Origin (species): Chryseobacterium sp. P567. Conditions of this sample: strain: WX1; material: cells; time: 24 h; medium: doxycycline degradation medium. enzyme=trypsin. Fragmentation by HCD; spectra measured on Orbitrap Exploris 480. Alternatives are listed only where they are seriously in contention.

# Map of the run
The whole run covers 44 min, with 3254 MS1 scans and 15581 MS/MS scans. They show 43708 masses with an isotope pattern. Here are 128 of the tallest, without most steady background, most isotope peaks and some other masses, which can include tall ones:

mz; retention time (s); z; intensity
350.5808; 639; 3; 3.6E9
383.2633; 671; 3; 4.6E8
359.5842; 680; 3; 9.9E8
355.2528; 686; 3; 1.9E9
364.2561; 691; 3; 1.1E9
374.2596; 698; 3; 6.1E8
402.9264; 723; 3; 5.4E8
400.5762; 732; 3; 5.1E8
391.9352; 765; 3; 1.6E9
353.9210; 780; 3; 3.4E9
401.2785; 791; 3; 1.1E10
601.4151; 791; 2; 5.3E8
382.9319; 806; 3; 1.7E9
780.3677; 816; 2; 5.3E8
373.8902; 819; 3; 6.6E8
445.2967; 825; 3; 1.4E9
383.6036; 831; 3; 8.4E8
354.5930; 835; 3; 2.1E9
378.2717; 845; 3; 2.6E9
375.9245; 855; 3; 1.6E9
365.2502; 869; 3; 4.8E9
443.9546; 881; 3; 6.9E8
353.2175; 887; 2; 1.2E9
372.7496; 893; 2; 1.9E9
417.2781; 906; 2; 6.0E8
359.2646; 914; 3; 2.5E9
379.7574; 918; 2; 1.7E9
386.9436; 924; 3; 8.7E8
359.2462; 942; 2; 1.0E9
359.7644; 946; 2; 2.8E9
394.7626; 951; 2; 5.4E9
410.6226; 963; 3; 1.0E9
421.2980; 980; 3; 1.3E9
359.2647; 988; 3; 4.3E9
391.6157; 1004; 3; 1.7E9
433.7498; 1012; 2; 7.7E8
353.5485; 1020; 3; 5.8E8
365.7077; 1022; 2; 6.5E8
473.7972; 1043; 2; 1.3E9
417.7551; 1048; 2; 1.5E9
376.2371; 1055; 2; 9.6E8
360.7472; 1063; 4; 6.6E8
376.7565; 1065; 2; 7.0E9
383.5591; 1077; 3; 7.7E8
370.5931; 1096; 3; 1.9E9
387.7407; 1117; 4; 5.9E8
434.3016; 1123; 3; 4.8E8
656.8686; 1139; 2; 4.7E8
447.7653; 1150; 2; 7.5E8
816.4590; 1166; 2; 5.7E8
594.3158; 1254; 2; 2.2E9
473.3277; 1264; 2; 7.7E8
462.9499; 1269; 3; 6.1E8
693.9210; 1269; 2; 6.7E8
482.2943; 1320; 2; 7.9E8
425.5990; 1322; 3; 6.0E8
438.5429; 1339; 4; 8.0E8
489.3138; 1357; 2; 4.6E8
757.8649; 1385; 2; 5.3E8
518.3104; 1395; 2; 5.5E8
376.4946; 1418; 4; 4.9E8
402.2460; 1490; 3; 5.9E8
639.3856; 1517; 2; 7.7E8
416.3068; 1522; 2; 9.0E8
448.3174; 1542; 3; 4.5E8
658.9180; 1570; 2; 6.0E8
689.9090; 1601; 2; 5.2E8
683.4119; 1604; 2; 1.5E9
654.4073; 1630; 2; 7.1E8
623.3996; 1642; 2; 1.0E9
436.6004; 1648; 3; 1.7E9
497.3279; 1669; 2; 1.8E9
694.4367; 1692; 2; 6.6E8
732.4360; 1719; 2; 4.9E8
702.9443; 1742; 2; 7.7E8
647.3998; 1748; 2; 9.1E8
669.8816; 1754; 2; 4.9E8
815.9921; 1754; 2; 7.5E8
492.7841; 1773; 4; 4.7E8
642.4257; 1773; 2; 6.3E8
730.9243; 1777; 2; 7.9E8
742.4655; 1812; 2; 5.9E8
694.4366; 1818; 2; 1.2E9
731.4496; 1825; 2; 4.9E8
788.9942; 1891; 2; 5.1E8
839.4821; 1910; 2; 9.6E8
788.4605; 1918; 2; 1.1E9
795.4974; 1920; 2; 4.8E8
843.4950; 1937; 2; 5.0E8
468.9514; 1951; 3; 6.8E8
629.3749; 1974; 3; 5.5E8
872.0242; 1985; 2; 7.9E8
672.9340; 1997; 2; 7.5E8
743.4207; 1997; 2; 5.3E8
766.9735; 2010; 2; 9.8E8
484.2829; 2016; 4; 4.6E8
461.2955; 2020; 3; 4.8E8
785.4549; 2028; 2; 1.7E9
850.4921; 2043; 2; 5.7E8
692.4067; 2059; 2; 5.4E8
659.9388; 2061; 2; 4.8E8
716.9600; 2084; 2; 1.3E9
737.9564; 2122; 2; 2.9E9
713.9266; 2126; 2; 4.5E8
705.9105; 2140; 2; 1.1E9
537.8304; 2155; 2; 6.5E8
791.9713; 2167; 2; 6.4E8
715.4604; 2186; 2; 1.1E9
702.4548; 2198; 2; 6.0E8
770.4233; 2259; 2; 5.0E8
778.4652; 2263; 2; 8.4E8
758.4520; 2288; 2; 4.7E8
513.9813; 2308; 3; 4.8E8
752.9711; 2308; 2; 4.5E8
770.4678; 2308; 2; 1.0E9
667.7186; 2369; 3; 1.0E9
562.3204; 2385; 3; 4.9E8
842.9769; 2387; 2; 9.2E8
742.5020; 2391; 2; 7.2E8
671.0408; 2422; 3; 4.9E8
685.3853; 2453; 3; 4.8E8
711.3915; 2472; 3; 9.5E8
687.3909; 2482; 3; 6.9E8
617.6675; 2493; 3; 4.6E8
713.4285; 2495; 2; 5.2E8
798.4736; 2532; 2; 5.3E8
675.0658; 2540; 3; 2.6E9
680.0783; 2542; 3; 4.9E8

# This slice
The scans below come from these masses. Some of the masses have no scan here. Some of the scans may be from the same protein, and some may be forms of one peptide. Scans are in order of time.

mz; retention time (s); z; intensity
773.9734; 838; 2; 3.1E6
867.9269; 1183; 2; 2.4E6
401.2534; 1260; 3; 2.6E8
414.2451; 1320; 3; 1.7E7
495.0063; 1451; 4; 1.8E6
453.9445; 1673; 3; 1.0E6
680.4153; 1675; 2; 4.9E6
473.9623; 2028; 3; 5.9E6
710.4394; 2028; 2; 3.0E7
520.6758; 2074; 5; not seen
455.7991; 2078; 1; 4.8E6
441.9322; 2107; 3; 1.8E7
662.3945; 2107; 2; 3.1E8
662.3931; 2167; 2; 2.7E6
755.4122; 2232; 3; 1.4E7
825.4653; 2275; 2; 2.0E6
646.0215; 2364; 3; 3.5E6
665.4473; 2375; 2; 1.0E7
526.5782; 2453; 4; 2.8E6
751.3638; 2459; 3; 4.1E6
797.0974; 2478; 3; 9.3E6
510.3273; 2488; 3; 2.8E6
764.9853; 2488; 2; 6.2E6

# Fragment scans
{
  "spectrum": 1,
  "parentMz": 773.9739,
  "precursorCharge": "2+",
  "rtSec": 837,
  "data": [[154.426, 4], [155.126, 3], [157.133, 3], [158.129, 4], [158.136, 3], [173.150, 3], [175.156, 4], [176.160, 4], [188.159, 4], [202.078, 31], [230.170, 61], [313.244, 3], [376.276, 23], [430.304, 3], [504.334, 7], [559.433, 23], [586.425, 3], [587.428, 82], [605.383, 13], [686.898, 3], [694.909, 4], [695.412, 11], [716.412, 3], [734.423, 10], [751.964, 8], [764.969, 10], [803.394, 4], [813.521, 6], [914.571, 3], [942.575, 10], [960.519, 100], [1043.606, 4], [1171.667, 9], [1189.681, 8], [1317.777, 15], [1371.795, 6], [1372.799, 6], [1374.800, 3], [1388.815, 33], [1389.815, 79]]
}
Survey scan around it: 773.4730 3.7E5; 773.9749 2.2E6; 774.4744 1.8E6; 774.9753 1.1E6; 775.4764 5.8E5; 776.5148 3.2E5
Peaks accounted for:
376.276  y1 +K(tmt)
504.334  y2 +Q
605.383  y3 +T
734.423  y4 +E
960.519  y6 +PE
587.428  b1 +(tmt)-K(tmt)
813.521  b3 +PE
1043.606  b5 +ET
1171.667  b6 +Q
716.412  y4-H2O
559.433  a1
764.969  prec-H2O++
230.170  cleaved tag
First choice: (tmt)-K(tmt)PEETQK(tmt)
Confidence: 0.98

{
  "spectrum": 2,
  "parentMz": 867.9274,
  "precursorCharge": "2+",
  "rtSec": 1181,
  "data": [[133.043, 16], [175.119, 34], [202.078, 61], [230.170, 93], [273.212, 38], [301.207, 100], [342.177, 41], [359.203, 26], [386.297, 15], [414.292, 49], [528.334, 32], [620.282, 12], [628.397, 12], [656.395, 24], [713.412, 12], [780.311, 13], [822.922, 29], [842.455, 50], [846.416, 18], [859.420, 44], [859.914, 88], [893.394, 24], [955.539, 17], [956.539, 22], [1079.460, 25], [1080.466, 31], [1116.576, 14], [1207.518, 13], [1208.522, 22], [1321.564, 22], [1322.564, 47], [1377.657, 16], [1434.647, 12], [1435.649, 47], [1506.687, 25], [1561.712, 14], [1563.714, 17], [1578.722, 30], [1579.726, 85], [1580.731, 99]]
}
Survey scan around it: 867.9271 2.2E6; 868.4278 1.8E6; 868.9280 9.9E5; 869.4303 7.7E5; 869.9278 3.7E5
Peaks accounted for:
175.119  y1 +R
359.203  y3 +PS
620.282  y5 +TC(cam)
780.311  y6 +C(cam)
893.394  y7 +I
1079.460  y9 +GE
1207.518  y10 +Q
1321.564  y11 +N
1434.647  y12 +L
301.207  b1 +(tmt)-A
414.292  b2 +L
528.334  b3 +N
656.395  b4 +Q
713.412  b5 +G
842.455  b6 +E
955.539  b7 +I
342.177  y3-NH3
273.212  a1
386.297  a2
628.397  a4
859.420  prec-NH3++
133.043  imm(C(cam))
230.170  cleaved tag
1080.466  y9 13C
First choice: (tmt)-ALNQGEIC(cam)TC(cam)PSR
Confidence: 0.99

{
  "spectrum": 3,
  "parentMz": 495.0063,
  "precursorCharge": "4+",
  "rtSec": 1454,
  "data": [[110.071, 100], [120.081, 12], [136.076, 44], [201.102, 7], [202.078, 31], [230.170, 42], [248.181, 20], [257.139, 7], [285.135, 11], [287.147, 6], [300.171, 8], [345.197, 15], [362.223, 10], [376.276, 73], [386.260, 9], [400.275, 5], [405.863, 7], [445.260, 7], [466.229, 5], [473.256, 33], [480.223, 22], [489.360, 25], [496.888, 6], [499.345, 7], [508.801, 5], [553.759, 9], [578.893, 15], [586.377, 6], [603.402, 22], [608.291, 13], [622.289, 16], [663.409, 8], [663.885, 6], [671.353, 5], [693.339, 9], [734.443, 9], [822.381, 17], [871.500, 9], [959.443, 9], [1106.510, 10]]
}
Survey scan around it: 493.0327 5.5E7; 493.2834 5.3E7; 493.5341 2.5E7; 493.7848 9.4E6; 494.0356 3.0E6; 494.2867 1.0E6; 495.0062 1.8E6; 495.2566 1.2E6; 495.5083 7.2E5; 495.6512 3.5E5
Peaks accounted for:
376.276  y1 +K(tmt)
489.360  y2 +I
603.402  y3 +N
734.443  y4 +M
871.500  y5 +H
671.353  y9++
345.197  b1 +(tmt)-D
473.256  b2 +Q
693.339  b4 +YG
822.381  b5 +E
959.443  b6 +H
480.223  b6++
1106.510  b7 +F
553.759  b7++
622.289  b8++ +H
496.888  b10+++ +MN
586.377  y3-NH3
445.260  a2
257.139  int. HF-CO
285.135  int. HF
110.071  imm(H)
120.081  imm(F)
136.076  imm(Y)
230.170  cleaved tag
First choice: (tmt)-DQYGEHFHMNIK(tmt)
Confidence: 0.99

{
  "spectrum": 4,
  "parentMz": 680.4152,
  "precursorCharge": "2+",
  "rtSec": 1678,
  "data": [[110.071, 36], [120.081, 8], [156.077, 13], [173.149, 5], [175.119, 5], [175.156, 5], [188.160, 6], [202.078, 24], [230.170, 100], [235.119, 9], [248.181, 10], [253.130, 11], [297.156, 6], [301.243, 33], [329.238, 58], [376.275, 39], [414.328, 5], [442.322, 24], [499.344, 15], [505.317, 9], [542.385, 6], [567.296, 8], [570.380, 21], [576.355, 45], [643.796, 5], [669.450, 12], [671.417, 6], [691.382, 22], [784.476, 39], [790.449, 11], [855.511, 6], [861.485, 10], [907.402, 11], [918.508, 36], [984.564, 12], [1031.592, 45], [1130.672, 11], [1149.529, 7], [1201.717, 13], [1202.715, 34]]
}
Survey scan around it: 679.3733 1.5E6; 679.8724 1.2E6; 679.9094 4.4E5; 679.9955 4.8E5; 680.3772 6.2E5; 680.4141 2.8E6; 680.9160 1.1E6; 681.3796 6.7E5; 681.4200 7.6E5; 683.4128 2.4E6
Peaks accounted for:
376.275  y1 +K(tmt)
505.317  y2 +E
576.355  y3 +A
691.382  y4 +D
790.449  y5 +V
861.485  y6 +A
918.508  y7 +G
1031.592  y8 +L
329.238  b1 +(tmt)-V
442.322  b2 +L
499.344  b3 +G
570.380  b4 +A
669.450  b5 +V
784.476  b6 +D
855.511  b7 +A
984.564  b8 +E
301.243  a1
414.328  a2
542.385  a4
230.170  cleaved tag
First choice: (tmt)-VLGAVDAEK(tmt)
Confidence: 0.99

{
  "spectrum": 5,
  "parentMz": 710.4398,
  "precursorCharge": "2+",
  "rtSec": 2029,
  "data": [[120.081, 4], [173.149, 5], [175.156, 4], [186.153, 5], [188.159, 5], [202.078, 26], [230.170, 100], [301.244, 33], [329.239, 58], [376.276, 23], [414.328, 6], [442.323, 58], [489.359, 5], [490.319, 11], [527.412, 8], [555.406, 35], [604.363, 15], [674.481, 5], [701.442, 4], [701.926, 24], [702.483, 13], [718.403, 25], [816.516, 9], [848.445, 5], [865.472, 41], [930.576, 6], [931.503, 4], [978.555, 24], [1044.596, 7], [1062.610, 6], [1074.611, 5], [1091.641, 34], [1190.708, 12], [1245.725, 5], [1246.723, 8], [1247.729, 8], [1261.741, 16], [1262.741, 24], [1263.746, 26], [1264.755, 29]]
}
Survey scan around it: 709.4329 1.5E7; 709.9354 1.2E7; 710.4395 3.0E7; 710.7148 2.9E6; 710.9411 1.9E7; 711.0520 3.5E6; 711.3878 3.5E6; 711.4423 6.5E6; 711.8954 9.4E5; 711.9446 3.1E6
Peaks accounted for:
376.276  y1 +K(tmt)
490.319  y2 +N
604.363  y3 +N
718.403  y4 +N
865.472  y5 +F
978.555  y6 +I
1091.641  y7 +L
329.239  b1 +(tmt)-V
442.323  b2 +L
555.406  b3 +I
816.516  b5 +FN
1044.596  b7 +NN
848.445  y5-NH3
1074.611  y7-NH3
301.244  a1
414.328  a2
527.412  a3
701.926  prec-NH3++
120.081  imm(F)
230.170  cleaved tag
First choice: (tmt)-VLIFNNNK(tmt)
Confidence: 0.99

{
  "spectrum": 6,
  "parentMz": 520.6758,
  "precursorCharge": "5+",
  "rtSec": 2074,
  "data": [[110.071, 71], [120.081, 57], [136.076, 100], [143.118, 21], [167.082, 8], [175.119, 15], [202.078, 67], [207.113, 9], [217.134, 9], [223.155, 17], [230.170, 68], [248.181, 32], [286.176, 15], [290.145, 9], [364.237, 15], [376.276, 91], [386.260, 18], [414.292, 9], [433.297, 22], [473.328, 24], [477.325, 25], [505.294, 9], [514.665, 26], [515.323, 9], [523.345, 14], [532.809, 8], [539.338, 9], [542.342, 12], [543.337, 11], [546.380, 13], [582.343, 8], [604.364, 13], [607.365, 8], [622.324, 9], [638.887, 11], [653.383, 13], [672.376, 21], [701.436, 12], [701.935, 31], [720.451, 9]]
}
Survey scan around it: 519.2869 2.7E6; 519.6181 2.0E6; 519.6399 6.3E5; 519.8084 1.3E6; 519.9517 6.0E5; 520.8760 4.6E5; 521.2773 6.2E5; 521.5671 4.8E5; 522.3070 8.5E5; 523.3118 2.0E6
Peaks accounted for:
376.276  y1 +K(tmt)
539.338  y2 +Y
653.383  y4 +GG
515.323  b2 +(tmt)-VW
622.324  b8++
110.071  imm(H)
120.081  imm(F)
136.076  imm(Y)
230.170  cleaved tag
First choice: (tmt)-VWVNQYHSYPAGAPFGGYK(tmt)
Confidence: 0.55

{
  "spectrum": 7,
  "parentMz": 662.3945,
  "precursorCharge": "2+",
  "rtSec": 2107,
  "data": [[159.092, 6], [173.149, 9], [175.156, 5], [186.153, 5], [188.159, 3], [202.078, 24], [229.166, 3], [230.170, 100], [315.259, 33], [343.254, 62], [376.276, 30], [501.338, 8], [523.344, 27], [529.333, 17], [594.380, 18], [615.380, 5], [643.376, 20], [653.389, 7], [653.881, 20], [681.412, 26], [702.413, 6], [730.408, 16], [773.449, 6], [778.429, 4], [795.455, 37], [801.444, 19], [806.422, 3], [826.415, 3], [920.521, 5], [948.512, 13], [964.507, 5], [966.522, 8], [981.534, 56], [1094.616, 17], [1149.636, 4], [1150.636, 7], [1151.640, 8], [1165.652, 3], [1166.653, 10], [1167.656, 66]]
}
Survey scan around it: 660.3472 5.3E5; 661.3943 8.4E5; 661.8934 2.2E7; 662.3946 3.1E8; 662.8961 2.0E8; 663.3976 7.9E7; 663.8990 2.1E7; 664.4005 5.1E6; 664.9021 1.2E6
Peaks accounted for:
376.276  y1 +K(tmt)
523.344  y2 +F
594.380  y3 +A
681.412  y4 +S
795.455  y5 +N
981.534  y6 +W
343.254  b1 +(tmt)-L
529.333  b2 +W
643.376  b3 +N
730.408  b4 +S
801.444  b5 +A
948.512  b6 +F
778.429  y5-NH3
964.507  y6-NH3
315.259  a1
501.338  a2
615.380  a3
702.413  a4
773.449  a5
920.521  a6
653.389  prec-H2O++
653.881  prec-NH3++
159.092  imm(W)
230.170  cleaved tag
First choice: (tmt)-LWNSAFK(tmt)
Confidence: 0.99

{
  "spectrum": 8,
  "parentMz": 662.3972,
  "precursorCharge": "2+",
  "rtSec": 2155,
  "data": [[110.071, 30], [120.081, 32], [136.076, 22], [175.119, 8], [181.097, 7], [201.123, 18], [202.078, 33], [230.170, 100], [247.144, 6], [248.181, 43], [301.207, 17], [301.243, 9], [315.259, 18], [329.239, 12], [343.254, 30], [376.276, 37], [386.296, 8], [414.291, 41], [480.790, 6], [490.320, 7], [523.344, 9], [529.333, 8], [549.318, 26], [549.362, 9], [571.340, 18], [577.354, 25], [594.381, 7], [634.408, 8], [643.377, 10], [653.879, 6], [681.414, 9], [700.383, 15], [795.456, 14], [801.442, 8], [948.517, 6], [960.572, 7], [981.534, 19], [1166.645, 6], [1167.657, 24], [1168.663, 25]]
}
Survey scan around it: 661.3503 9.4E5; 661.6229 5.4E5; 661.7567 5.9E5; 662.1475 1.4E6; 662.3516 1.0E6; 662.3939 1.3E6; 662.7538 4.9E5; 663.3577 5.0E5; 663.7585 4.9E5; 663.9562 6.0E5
Same precursor as scan 7. Recurring here: scan 7's b5, b6, y1, y2, y3, y4, y5 and y6.
Peaks accounted for:
376.276  y1 +K(tmt)
523.344  y2 +F
594.381  y3 +A
681.414  y4 +S
795.456  y5 +N
981.534  y6 +W
343.254  b1 +(tmt)-L
529.333  b2 +W
643.377  b3 +N
801.442  b5 +SA
948.517  b6 +F
577.354  y3-NH3
315.259  a1
653.879  prec-NH3++
120.081  imm(F)
230.170  cleaved tag
First choice: (tmt)-LWNSAFK(tmt)
Confidence: 0.99

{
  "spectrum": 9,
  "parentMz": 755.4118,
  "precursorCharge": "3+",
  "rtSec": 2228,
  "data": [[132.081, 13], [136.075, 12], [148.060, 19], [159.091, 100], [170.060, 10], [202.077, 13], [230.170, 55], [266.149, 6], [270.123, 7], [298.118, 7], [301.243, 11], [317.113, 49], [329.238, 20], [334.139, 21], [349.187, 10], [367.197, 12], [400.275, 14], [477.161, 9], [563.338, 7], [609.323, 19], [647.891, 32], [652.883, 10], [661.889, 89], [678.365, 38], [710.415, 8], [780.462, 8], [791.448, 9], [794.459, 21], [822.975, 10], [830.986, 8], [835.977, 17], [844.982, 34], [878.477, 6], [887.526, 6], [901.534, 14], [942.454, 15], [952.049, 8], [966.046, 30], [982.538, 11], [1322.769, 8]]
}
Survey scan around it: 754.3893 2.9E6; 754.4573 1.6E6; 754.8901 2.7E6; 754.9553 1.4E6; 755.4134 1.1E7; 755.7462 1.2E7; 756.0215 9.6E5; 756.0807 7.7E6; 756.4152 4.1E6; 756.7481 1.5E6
Peaks accounted for:
148.060  y1 +E
334.139  y2 +W
942.454  y8
329.238  b1 +(tmt)-V
400.275  b2 +A
563.338  b3 +Y
678.365  b4 +D
791.448  b5 +I
878.477  b6 +S
1322.769  b8 +SK(tmt)
661.889  b8++
710.415  b9++ +P
794.459  b11++ +PA
844.982  b12++ +T
966.046  b14++ +IE
652.883  b8-H2O++
835.977  b12-H2O++
301.243  a1
266.149  int. PPA
367.197  int. PPAT
609.323  int. PPATIE
136.075  imm(Y)
159.091  imm(W)
230.170  cleaved tag
First choice: (tmt)-VAYDISSK(tmt)PPATIEWE
Confidence: 0.99

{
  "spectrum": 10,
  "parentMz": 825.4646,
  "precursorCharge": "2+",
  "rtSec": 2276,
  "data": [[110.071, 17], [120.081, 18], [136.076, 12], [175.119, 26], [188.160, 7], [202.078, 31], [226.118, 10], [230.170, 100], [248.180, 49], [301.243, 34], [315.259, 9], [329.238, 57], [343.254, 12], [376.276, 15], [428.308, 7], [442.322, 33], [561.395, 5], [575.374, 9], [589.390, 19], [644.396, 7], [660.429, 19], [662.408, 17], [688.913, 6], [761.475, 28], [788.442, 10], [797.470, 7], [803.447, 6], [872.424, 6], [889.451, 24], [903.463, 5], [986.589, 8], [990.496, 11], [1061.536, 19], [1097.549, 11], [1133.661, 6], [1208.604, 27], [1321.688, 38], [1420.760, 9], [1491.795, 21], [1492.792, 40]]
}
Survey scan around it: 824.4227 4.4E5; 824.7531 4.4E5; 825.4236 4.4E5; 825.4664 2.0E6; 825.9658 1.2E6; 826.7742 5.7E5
Peaks accounted for:
175.119  y1 +R
889.451  y7
990.496  y8 +T
1061.536  y9 +A
1208.604  y10 +F
1321.688  y11 +L
329.238  b1 +(tmt)-V
442.322  b2 +L
589.390  b3 +F
660.429  b4 +A
761.475  b5 +T
986.589  b7 +PQ
1133.661  b8 +F
872.424  y7-NH3
301.243  a1
561.395  a3
226.118  int. PQ
120.081  imm(F)
230.170  cleaved tag
First choice: (tmt)-VLFATPQFVNER
Confidence: 0.99

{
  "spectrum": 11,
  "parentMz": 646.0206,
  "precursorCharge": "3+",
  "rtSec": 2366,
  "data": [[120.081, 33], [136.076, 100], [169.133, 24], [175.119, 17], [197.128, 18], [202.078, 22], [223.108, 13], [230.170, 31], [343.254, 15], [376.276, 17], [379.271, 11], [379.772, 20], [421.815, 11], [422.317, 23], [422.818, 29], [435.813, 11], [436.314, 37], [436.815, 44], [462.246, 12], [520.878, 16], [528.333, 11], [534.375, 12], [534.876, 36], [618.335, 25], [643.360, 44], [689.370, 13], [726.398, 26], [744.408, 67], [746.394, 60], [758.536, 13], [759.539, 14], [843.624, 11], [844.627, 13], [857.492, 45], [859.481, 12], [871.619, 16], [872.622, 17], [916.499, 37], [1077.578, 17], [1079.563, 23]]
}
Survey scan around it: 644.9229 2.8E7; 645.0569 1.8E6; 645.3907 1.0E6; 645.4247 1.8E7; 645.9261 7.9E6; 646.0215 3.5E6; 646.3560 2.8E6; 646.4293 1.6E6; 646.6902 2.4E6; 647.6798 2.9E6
Peaks accounted for:
175.119  y1 +R
462.246  y3 +WT
618.335  y5 +GV
689.370  y6 +A
746.394  y7 +G
859.481  y8 +L
916.499  y9 +G
1079.563  y10 +Y
343.254  b1 +(tmt)-I
528.333  b3 +AN
643.360  b4 +D
744.408  b5 +T
857.492  b6 +I
1077.578  b8 +YG
726.398  b5-H2O
136.076  imm(Y)
230.170  cleaved tag
First choice: (tmt)-IANDTIYGLGAGVWTR
Confidence: 0.99

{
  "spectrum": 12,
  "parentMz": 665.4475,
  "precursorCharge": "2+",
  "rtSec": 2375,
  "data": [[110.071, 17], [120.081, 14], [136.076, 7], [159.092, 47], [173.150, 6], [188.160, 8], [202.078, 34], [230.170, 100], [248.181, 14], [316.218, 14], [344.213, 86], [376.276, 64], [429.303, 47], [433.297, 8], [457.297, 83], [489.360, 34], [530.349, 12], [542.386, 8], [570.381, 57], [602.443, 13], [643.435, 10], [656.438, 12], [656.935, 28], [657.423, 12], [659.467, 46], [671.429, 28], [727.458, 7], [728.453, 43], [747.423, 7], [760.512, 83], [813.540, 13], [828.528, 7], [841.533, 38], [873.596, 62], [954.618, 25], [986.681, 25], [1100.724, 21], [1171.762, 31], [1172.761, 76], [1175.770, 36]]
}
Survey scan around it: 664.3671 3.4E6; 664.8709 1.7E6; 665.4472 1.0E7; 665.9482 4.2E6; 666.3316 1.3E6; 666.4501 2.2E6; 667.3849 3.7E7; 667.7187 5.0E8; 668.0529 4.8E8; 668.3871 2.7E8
Peaks accounted for:
376.276  y1 +K(tmt)
489.360  y2 +L
602.443  y3 +L
659.467  y4 +G
760.512  y5 +T
873.596  y6 +I
986.681  y7 +I
344.213  b1 +(tmt)-N
457.297  b2 +I
570.381  b3 +I
671.429  b4 +T
728.453  b5 +G
841.533  b6 +L
954.618  b7 +L
316.218  a1
429.303  a2
542.386  a3
643.435  a4
813.540  a6
656.438  prec-H2O++
656.935  prec-NH3++
230.170  cleaved tag
First choice: (tmt)-NIITGLLK(tmt)
Confidence: 0.50
Lower-ranked matches: (tmt)-NIITGILK(tmt) (0.50)
The sequence fits with Ile and with Leu.

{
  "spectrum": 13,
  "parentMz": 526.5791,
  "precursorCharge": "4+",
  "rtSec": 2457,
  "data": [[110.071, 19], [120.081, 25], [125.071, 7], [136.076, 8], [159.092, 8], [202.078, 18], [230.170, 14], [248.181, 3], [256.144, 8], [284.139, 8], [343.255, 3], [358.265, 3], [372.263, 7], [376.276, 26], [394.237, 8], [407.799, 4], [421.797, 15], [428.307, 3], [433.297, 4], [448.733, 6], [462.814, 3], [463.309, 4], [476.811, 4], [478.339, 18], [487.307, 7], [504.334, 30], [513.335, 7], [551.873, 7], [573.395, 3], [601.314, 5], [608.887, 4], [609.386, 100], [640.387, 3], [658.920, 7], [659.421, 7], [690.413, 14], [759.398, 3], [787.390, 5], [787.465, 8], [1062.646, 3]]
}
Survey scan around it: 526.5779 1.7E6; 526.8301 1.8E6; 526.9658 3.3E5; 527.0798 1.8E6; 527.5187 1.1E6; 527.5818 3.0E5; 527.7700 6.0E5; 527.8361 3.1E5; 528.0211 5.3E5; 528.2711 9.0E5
Peaks accounted for:
376.276  y1 +K(tmt)
504.334  y2 +Q
690.413  y3 +W
787.465  y4 +P
394.237  y4++
372.263  b3++ +(tmt)-K(tmt)GV
421.797  b4++ +V
478.339  b5++ +L
551.873  b6++ +F
609.386  b7++ +D
658.920  b8++ +V
358.265  y1-H2O
487.307  y2-NH3
256.144  int. PW-CO
284.139  int. PW
120.081  imm(F)
159.092  imm(W)
230.170  cleaved tag
659.421  b8++ 13C
First choice: (tmt)-K(tmt)GVVLFDVPWQK(tmt)
Confidence: 0.99

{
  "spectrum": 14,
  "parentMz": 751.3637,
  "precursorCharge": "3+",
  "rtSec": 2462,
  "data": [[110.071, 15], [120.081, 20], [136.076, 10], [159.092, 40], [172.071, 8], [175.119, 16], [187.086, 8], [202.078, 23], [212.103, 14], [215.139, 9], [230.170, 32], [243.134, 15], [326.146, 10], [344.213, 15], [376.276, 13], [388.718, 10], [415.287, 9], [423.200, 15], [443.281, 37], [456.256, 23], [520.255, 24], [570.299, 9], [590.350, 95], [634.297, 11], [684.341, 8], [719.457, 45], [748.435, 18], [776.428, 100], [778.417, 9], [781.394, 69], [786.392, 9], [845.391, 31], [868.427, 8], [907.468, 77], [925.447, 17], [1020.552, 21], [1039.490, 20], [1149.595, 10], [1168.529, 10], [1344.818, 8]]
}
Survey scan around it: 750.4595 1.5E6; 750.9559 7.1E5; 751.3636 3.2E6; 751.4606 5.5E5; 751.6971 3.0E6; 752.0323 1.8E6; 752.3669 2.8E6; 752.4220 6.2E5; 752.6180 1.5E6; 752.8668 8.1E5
Peaks accounted for:
175.119  y1 +R
423.200  y3 +TM(ox)
212.103  y3++
520.255  y4 +P
634.297  y5 +N
845.391  y7 +PN
344.213  b1 +(tmt)-N
443.281  b2 +V
590.350  b3 +F
776.428  b4 +W
907.468  b5 +M
1020.552  b6 +L
1149.595  b7 +E
456.256  y4-CH4SO
570.299  y5-CH4SO
684.341  y6-CH4SO
781.394  y7-CH4SO
868.427  y8-CH4SO
925.447  y9-CH4SO
1039.490  y10-CH4SO
1168.529  y11-CH4SO
415.287  a2
748.435  a4
172.071  int. NG
215.139  int. LE-CO
243.134  int. LE
326.146  int. PNN
120.081  imm(F)
159.092  imm(W)
230.170  cleaved tag
First choice: (tmt)-NVFWMLENGSPNNPTM(ox)R
Confidence: 0.98

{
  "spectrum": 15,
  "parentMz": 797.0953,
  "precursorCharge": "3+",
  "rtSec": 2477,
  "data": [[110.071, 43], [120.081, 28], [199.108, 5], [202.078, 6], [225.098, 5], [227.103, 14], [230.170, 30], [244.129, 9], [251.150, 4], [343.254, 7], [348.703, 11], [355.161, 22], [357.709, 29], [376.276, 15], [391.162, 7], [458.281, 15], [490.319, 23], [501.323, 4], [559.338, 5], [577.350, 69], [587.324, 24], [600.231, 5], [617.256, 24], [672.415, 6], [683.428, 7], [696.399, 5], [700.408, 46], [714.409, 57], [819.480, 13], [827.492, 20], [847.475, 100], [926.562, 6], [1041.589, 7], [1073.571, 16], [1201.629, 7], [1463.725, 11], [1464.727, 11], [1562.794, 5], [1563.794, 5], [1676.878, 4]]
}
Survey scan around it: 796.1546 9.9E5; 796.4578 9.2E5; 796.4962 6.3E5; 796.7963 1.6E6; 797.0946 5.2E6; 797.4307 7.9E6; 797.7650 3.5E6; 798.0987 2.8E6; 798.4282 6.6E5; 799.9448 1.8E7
Peaks accounted for:
376.276  y1 +K(tmt)
490.319  y2 +N
577.350  y3 +S
714.409  y4 +H
357.709  y4++
827.492  y5 +I
926.562  y6 +V
1041.589  y7 +D
343.254  b1 +(tmt)-I
458.281  b2 +D
587.324  b3 +E
700.408  b4 +L
847.475  b5 +F
1073.571  b7 +PE
1201.629  b8 +Q
1463.725  b10 +FD
1562.794  b11 +V
559.338  y3-H2O
696.399  y4-H2O
348.703  y4-H2O++
672.415  a4
819.480  a5
199.108  int. PE-CO
225.098  int. HS
227.103  int. PE
251.150  int. IH
355.161  int. PEQ
391.162  int. QFD
617.256  int. PEQFD
110.071  imm(H)
120.081  imm(F)
230.170  cleaved tag
1464.727  b10 13C
1563.794  b11 13C
First choice: (tmt)-IDELFPEQFDVIHSNK(tmt)
Confidence: 0.99

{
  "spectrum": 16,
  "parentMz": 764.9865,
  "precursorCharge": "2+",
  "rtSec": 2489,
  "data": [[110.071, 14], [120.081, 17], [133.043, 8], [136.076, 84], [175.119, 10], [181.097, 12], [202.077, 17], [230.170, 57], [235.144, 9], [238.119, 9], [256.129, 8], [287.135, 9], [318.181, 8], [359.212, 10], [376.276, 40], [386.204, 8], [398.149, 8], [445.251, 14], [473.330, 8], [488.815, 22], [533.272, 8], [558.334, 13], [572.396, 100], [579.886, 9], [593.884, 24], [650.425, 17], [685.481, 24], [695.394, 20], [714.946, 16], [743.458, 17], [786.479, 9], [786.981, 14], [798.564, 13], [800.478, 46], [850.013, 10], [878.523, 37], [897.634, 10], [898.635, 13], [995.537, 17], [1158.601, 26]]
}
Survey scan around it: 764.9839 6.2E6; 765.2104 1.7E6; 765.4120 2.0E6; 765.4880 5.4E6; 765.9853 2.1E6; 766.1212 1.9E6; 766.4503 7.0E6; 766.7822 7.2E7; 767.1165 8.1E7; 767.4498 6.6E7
Peaks accounted for:
376.276  y1 +K(tmt)
572.396  y3 +PV
685.481  y4 +L
798.564  y5 +L
897.634  y6 +V
386.204  b4
533.272  b5 +F
287.135  int. SQA
318.181  int. AFV
120.081  imm(F)
230.170  cleaved tag
First choice: VSQAFVVLLPVK(tmt)
Confidence: 0.99

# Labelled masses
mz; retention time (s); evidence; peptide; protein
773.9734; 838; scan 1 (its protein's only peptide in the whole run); (tmt)-K(tmt)PEETQK(tmt); Long-chain fatty acid--CoA ligase (A0A411DJ28) (rests on one peptide)
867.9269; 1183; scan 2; (tmt)-ALNQGEIC(cam)TC(cam)PSR; Aldehyde dehydrogenase (A0A411DJ84)
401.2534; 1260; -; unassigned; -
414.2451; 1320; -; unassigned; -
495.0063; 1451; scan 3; (tmt)-DQYGEHFHMNIK(tmt); guaA
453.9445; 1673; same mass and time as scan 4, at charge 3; (tmt)-VLGAVDAEK(tmt); guaA
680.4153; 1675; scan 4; (tmt)-VLGAVDAEK(tmt); guaA
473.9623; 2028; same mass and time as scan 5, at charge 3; (tmt)-VLIFNNNK(tmt); DEAD/DEAH box helicase (A0A411DM06)
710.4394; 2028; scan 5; (tmt)-VLIFNNNK(tmt); DEAD/DEAH box helicase (A0A411DM06)
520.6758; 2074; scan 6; (tmt)-VWVNQYHSYPAGAPFGGYK(tmt) (uncertain); Aldehyde dehydrogenase (A0A411DJ84), if the peptide is right
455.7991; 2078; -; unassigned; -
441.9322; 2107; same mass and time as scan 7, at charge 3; (tmt)-LWNSAFK(tmt); Cytochrome C (A0AAD0YVY3)
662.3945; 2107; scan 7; (tmt)-LWNSAFK(tmt); Cytochrome C (A0AAD0YVY3)
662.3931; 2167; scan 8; (tmt)-LWNSAFK(tmt); Cytochrome C (A0AAD0YVY3)
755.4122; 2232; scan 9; (tmt)-VAYDISSK(tmt)PPATIEWE; guaA
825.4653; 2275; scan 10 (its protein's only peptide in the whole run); (tmt)-VLFATPQFVNER; NAD(P)/FAD-dependent oxidoreductase (A0A411DND4) (rests on one peptide)
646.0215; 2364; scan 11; (tmt)-IANDTIYGLGAGVWTR; Aldehyde dehydrogenase (A0A411DJ84)
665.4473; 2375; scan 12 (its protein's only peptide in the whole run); (tmt)-NIITGLLK(tmt) (I or L uncertain); beta-N-acetylhexosaminidase (A0AAD1DW46) (rests on one peptide)
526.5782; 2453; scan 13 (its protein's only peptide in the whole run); (tmt)-K(tmt)GVVLFDVPWQK(tmt); blaIND-13 (rests on one peptide)
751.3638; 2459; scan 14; (tmt)-NVFWMLENGSPNNPTM(ox)R; Cytochrome C (A0AAD0YVY3)
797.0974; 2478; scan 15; (tmt)-IDELFPEQFDVIHSNK(tmt); DEAD/DEAH box helicase (A0A411DM06)
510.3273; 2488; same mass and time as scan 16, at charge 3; VSQAFVVLLPVK(tmt); guaA
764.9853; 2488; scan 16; VSQAFVVLLPVK(tmt); guaA

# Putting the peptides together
- Scans 2 and 11: 2 peptides of Aldehyde dehydrogenase (EU348_04185, A0A411DJ84, Chryseobacterium indologenes). These scans cover residues 297-309 and 425-440 of its 509 residues. Scan 6 may belong here too.
- Scans 3, 4, 9 and 16: 4 peptides of GMP synthase [glutamine-hydrolyzing] (guaA, A0A1Z3VYQ0, Chryseobacterium indologenes). These scans cover residues 260-271, 396-404, 428-439 and 494-509 of its 509 residues.
- Scans 5 and 15: 2 peptides of DEAD/DEAH box helicase (EU348_09465, A0A411DM06, Chryseobacterium indologenes). These scans cover residues 248-255 and 265-280 of its 450 residues.
- Scans 7, 8 and 14: 2 peptides of Cytochrome C (EG352_11855, A0AAD0YVY3, Chryseobacterium indologenes). These scans cover residues 86-92 and 228-244 of its 295 residues.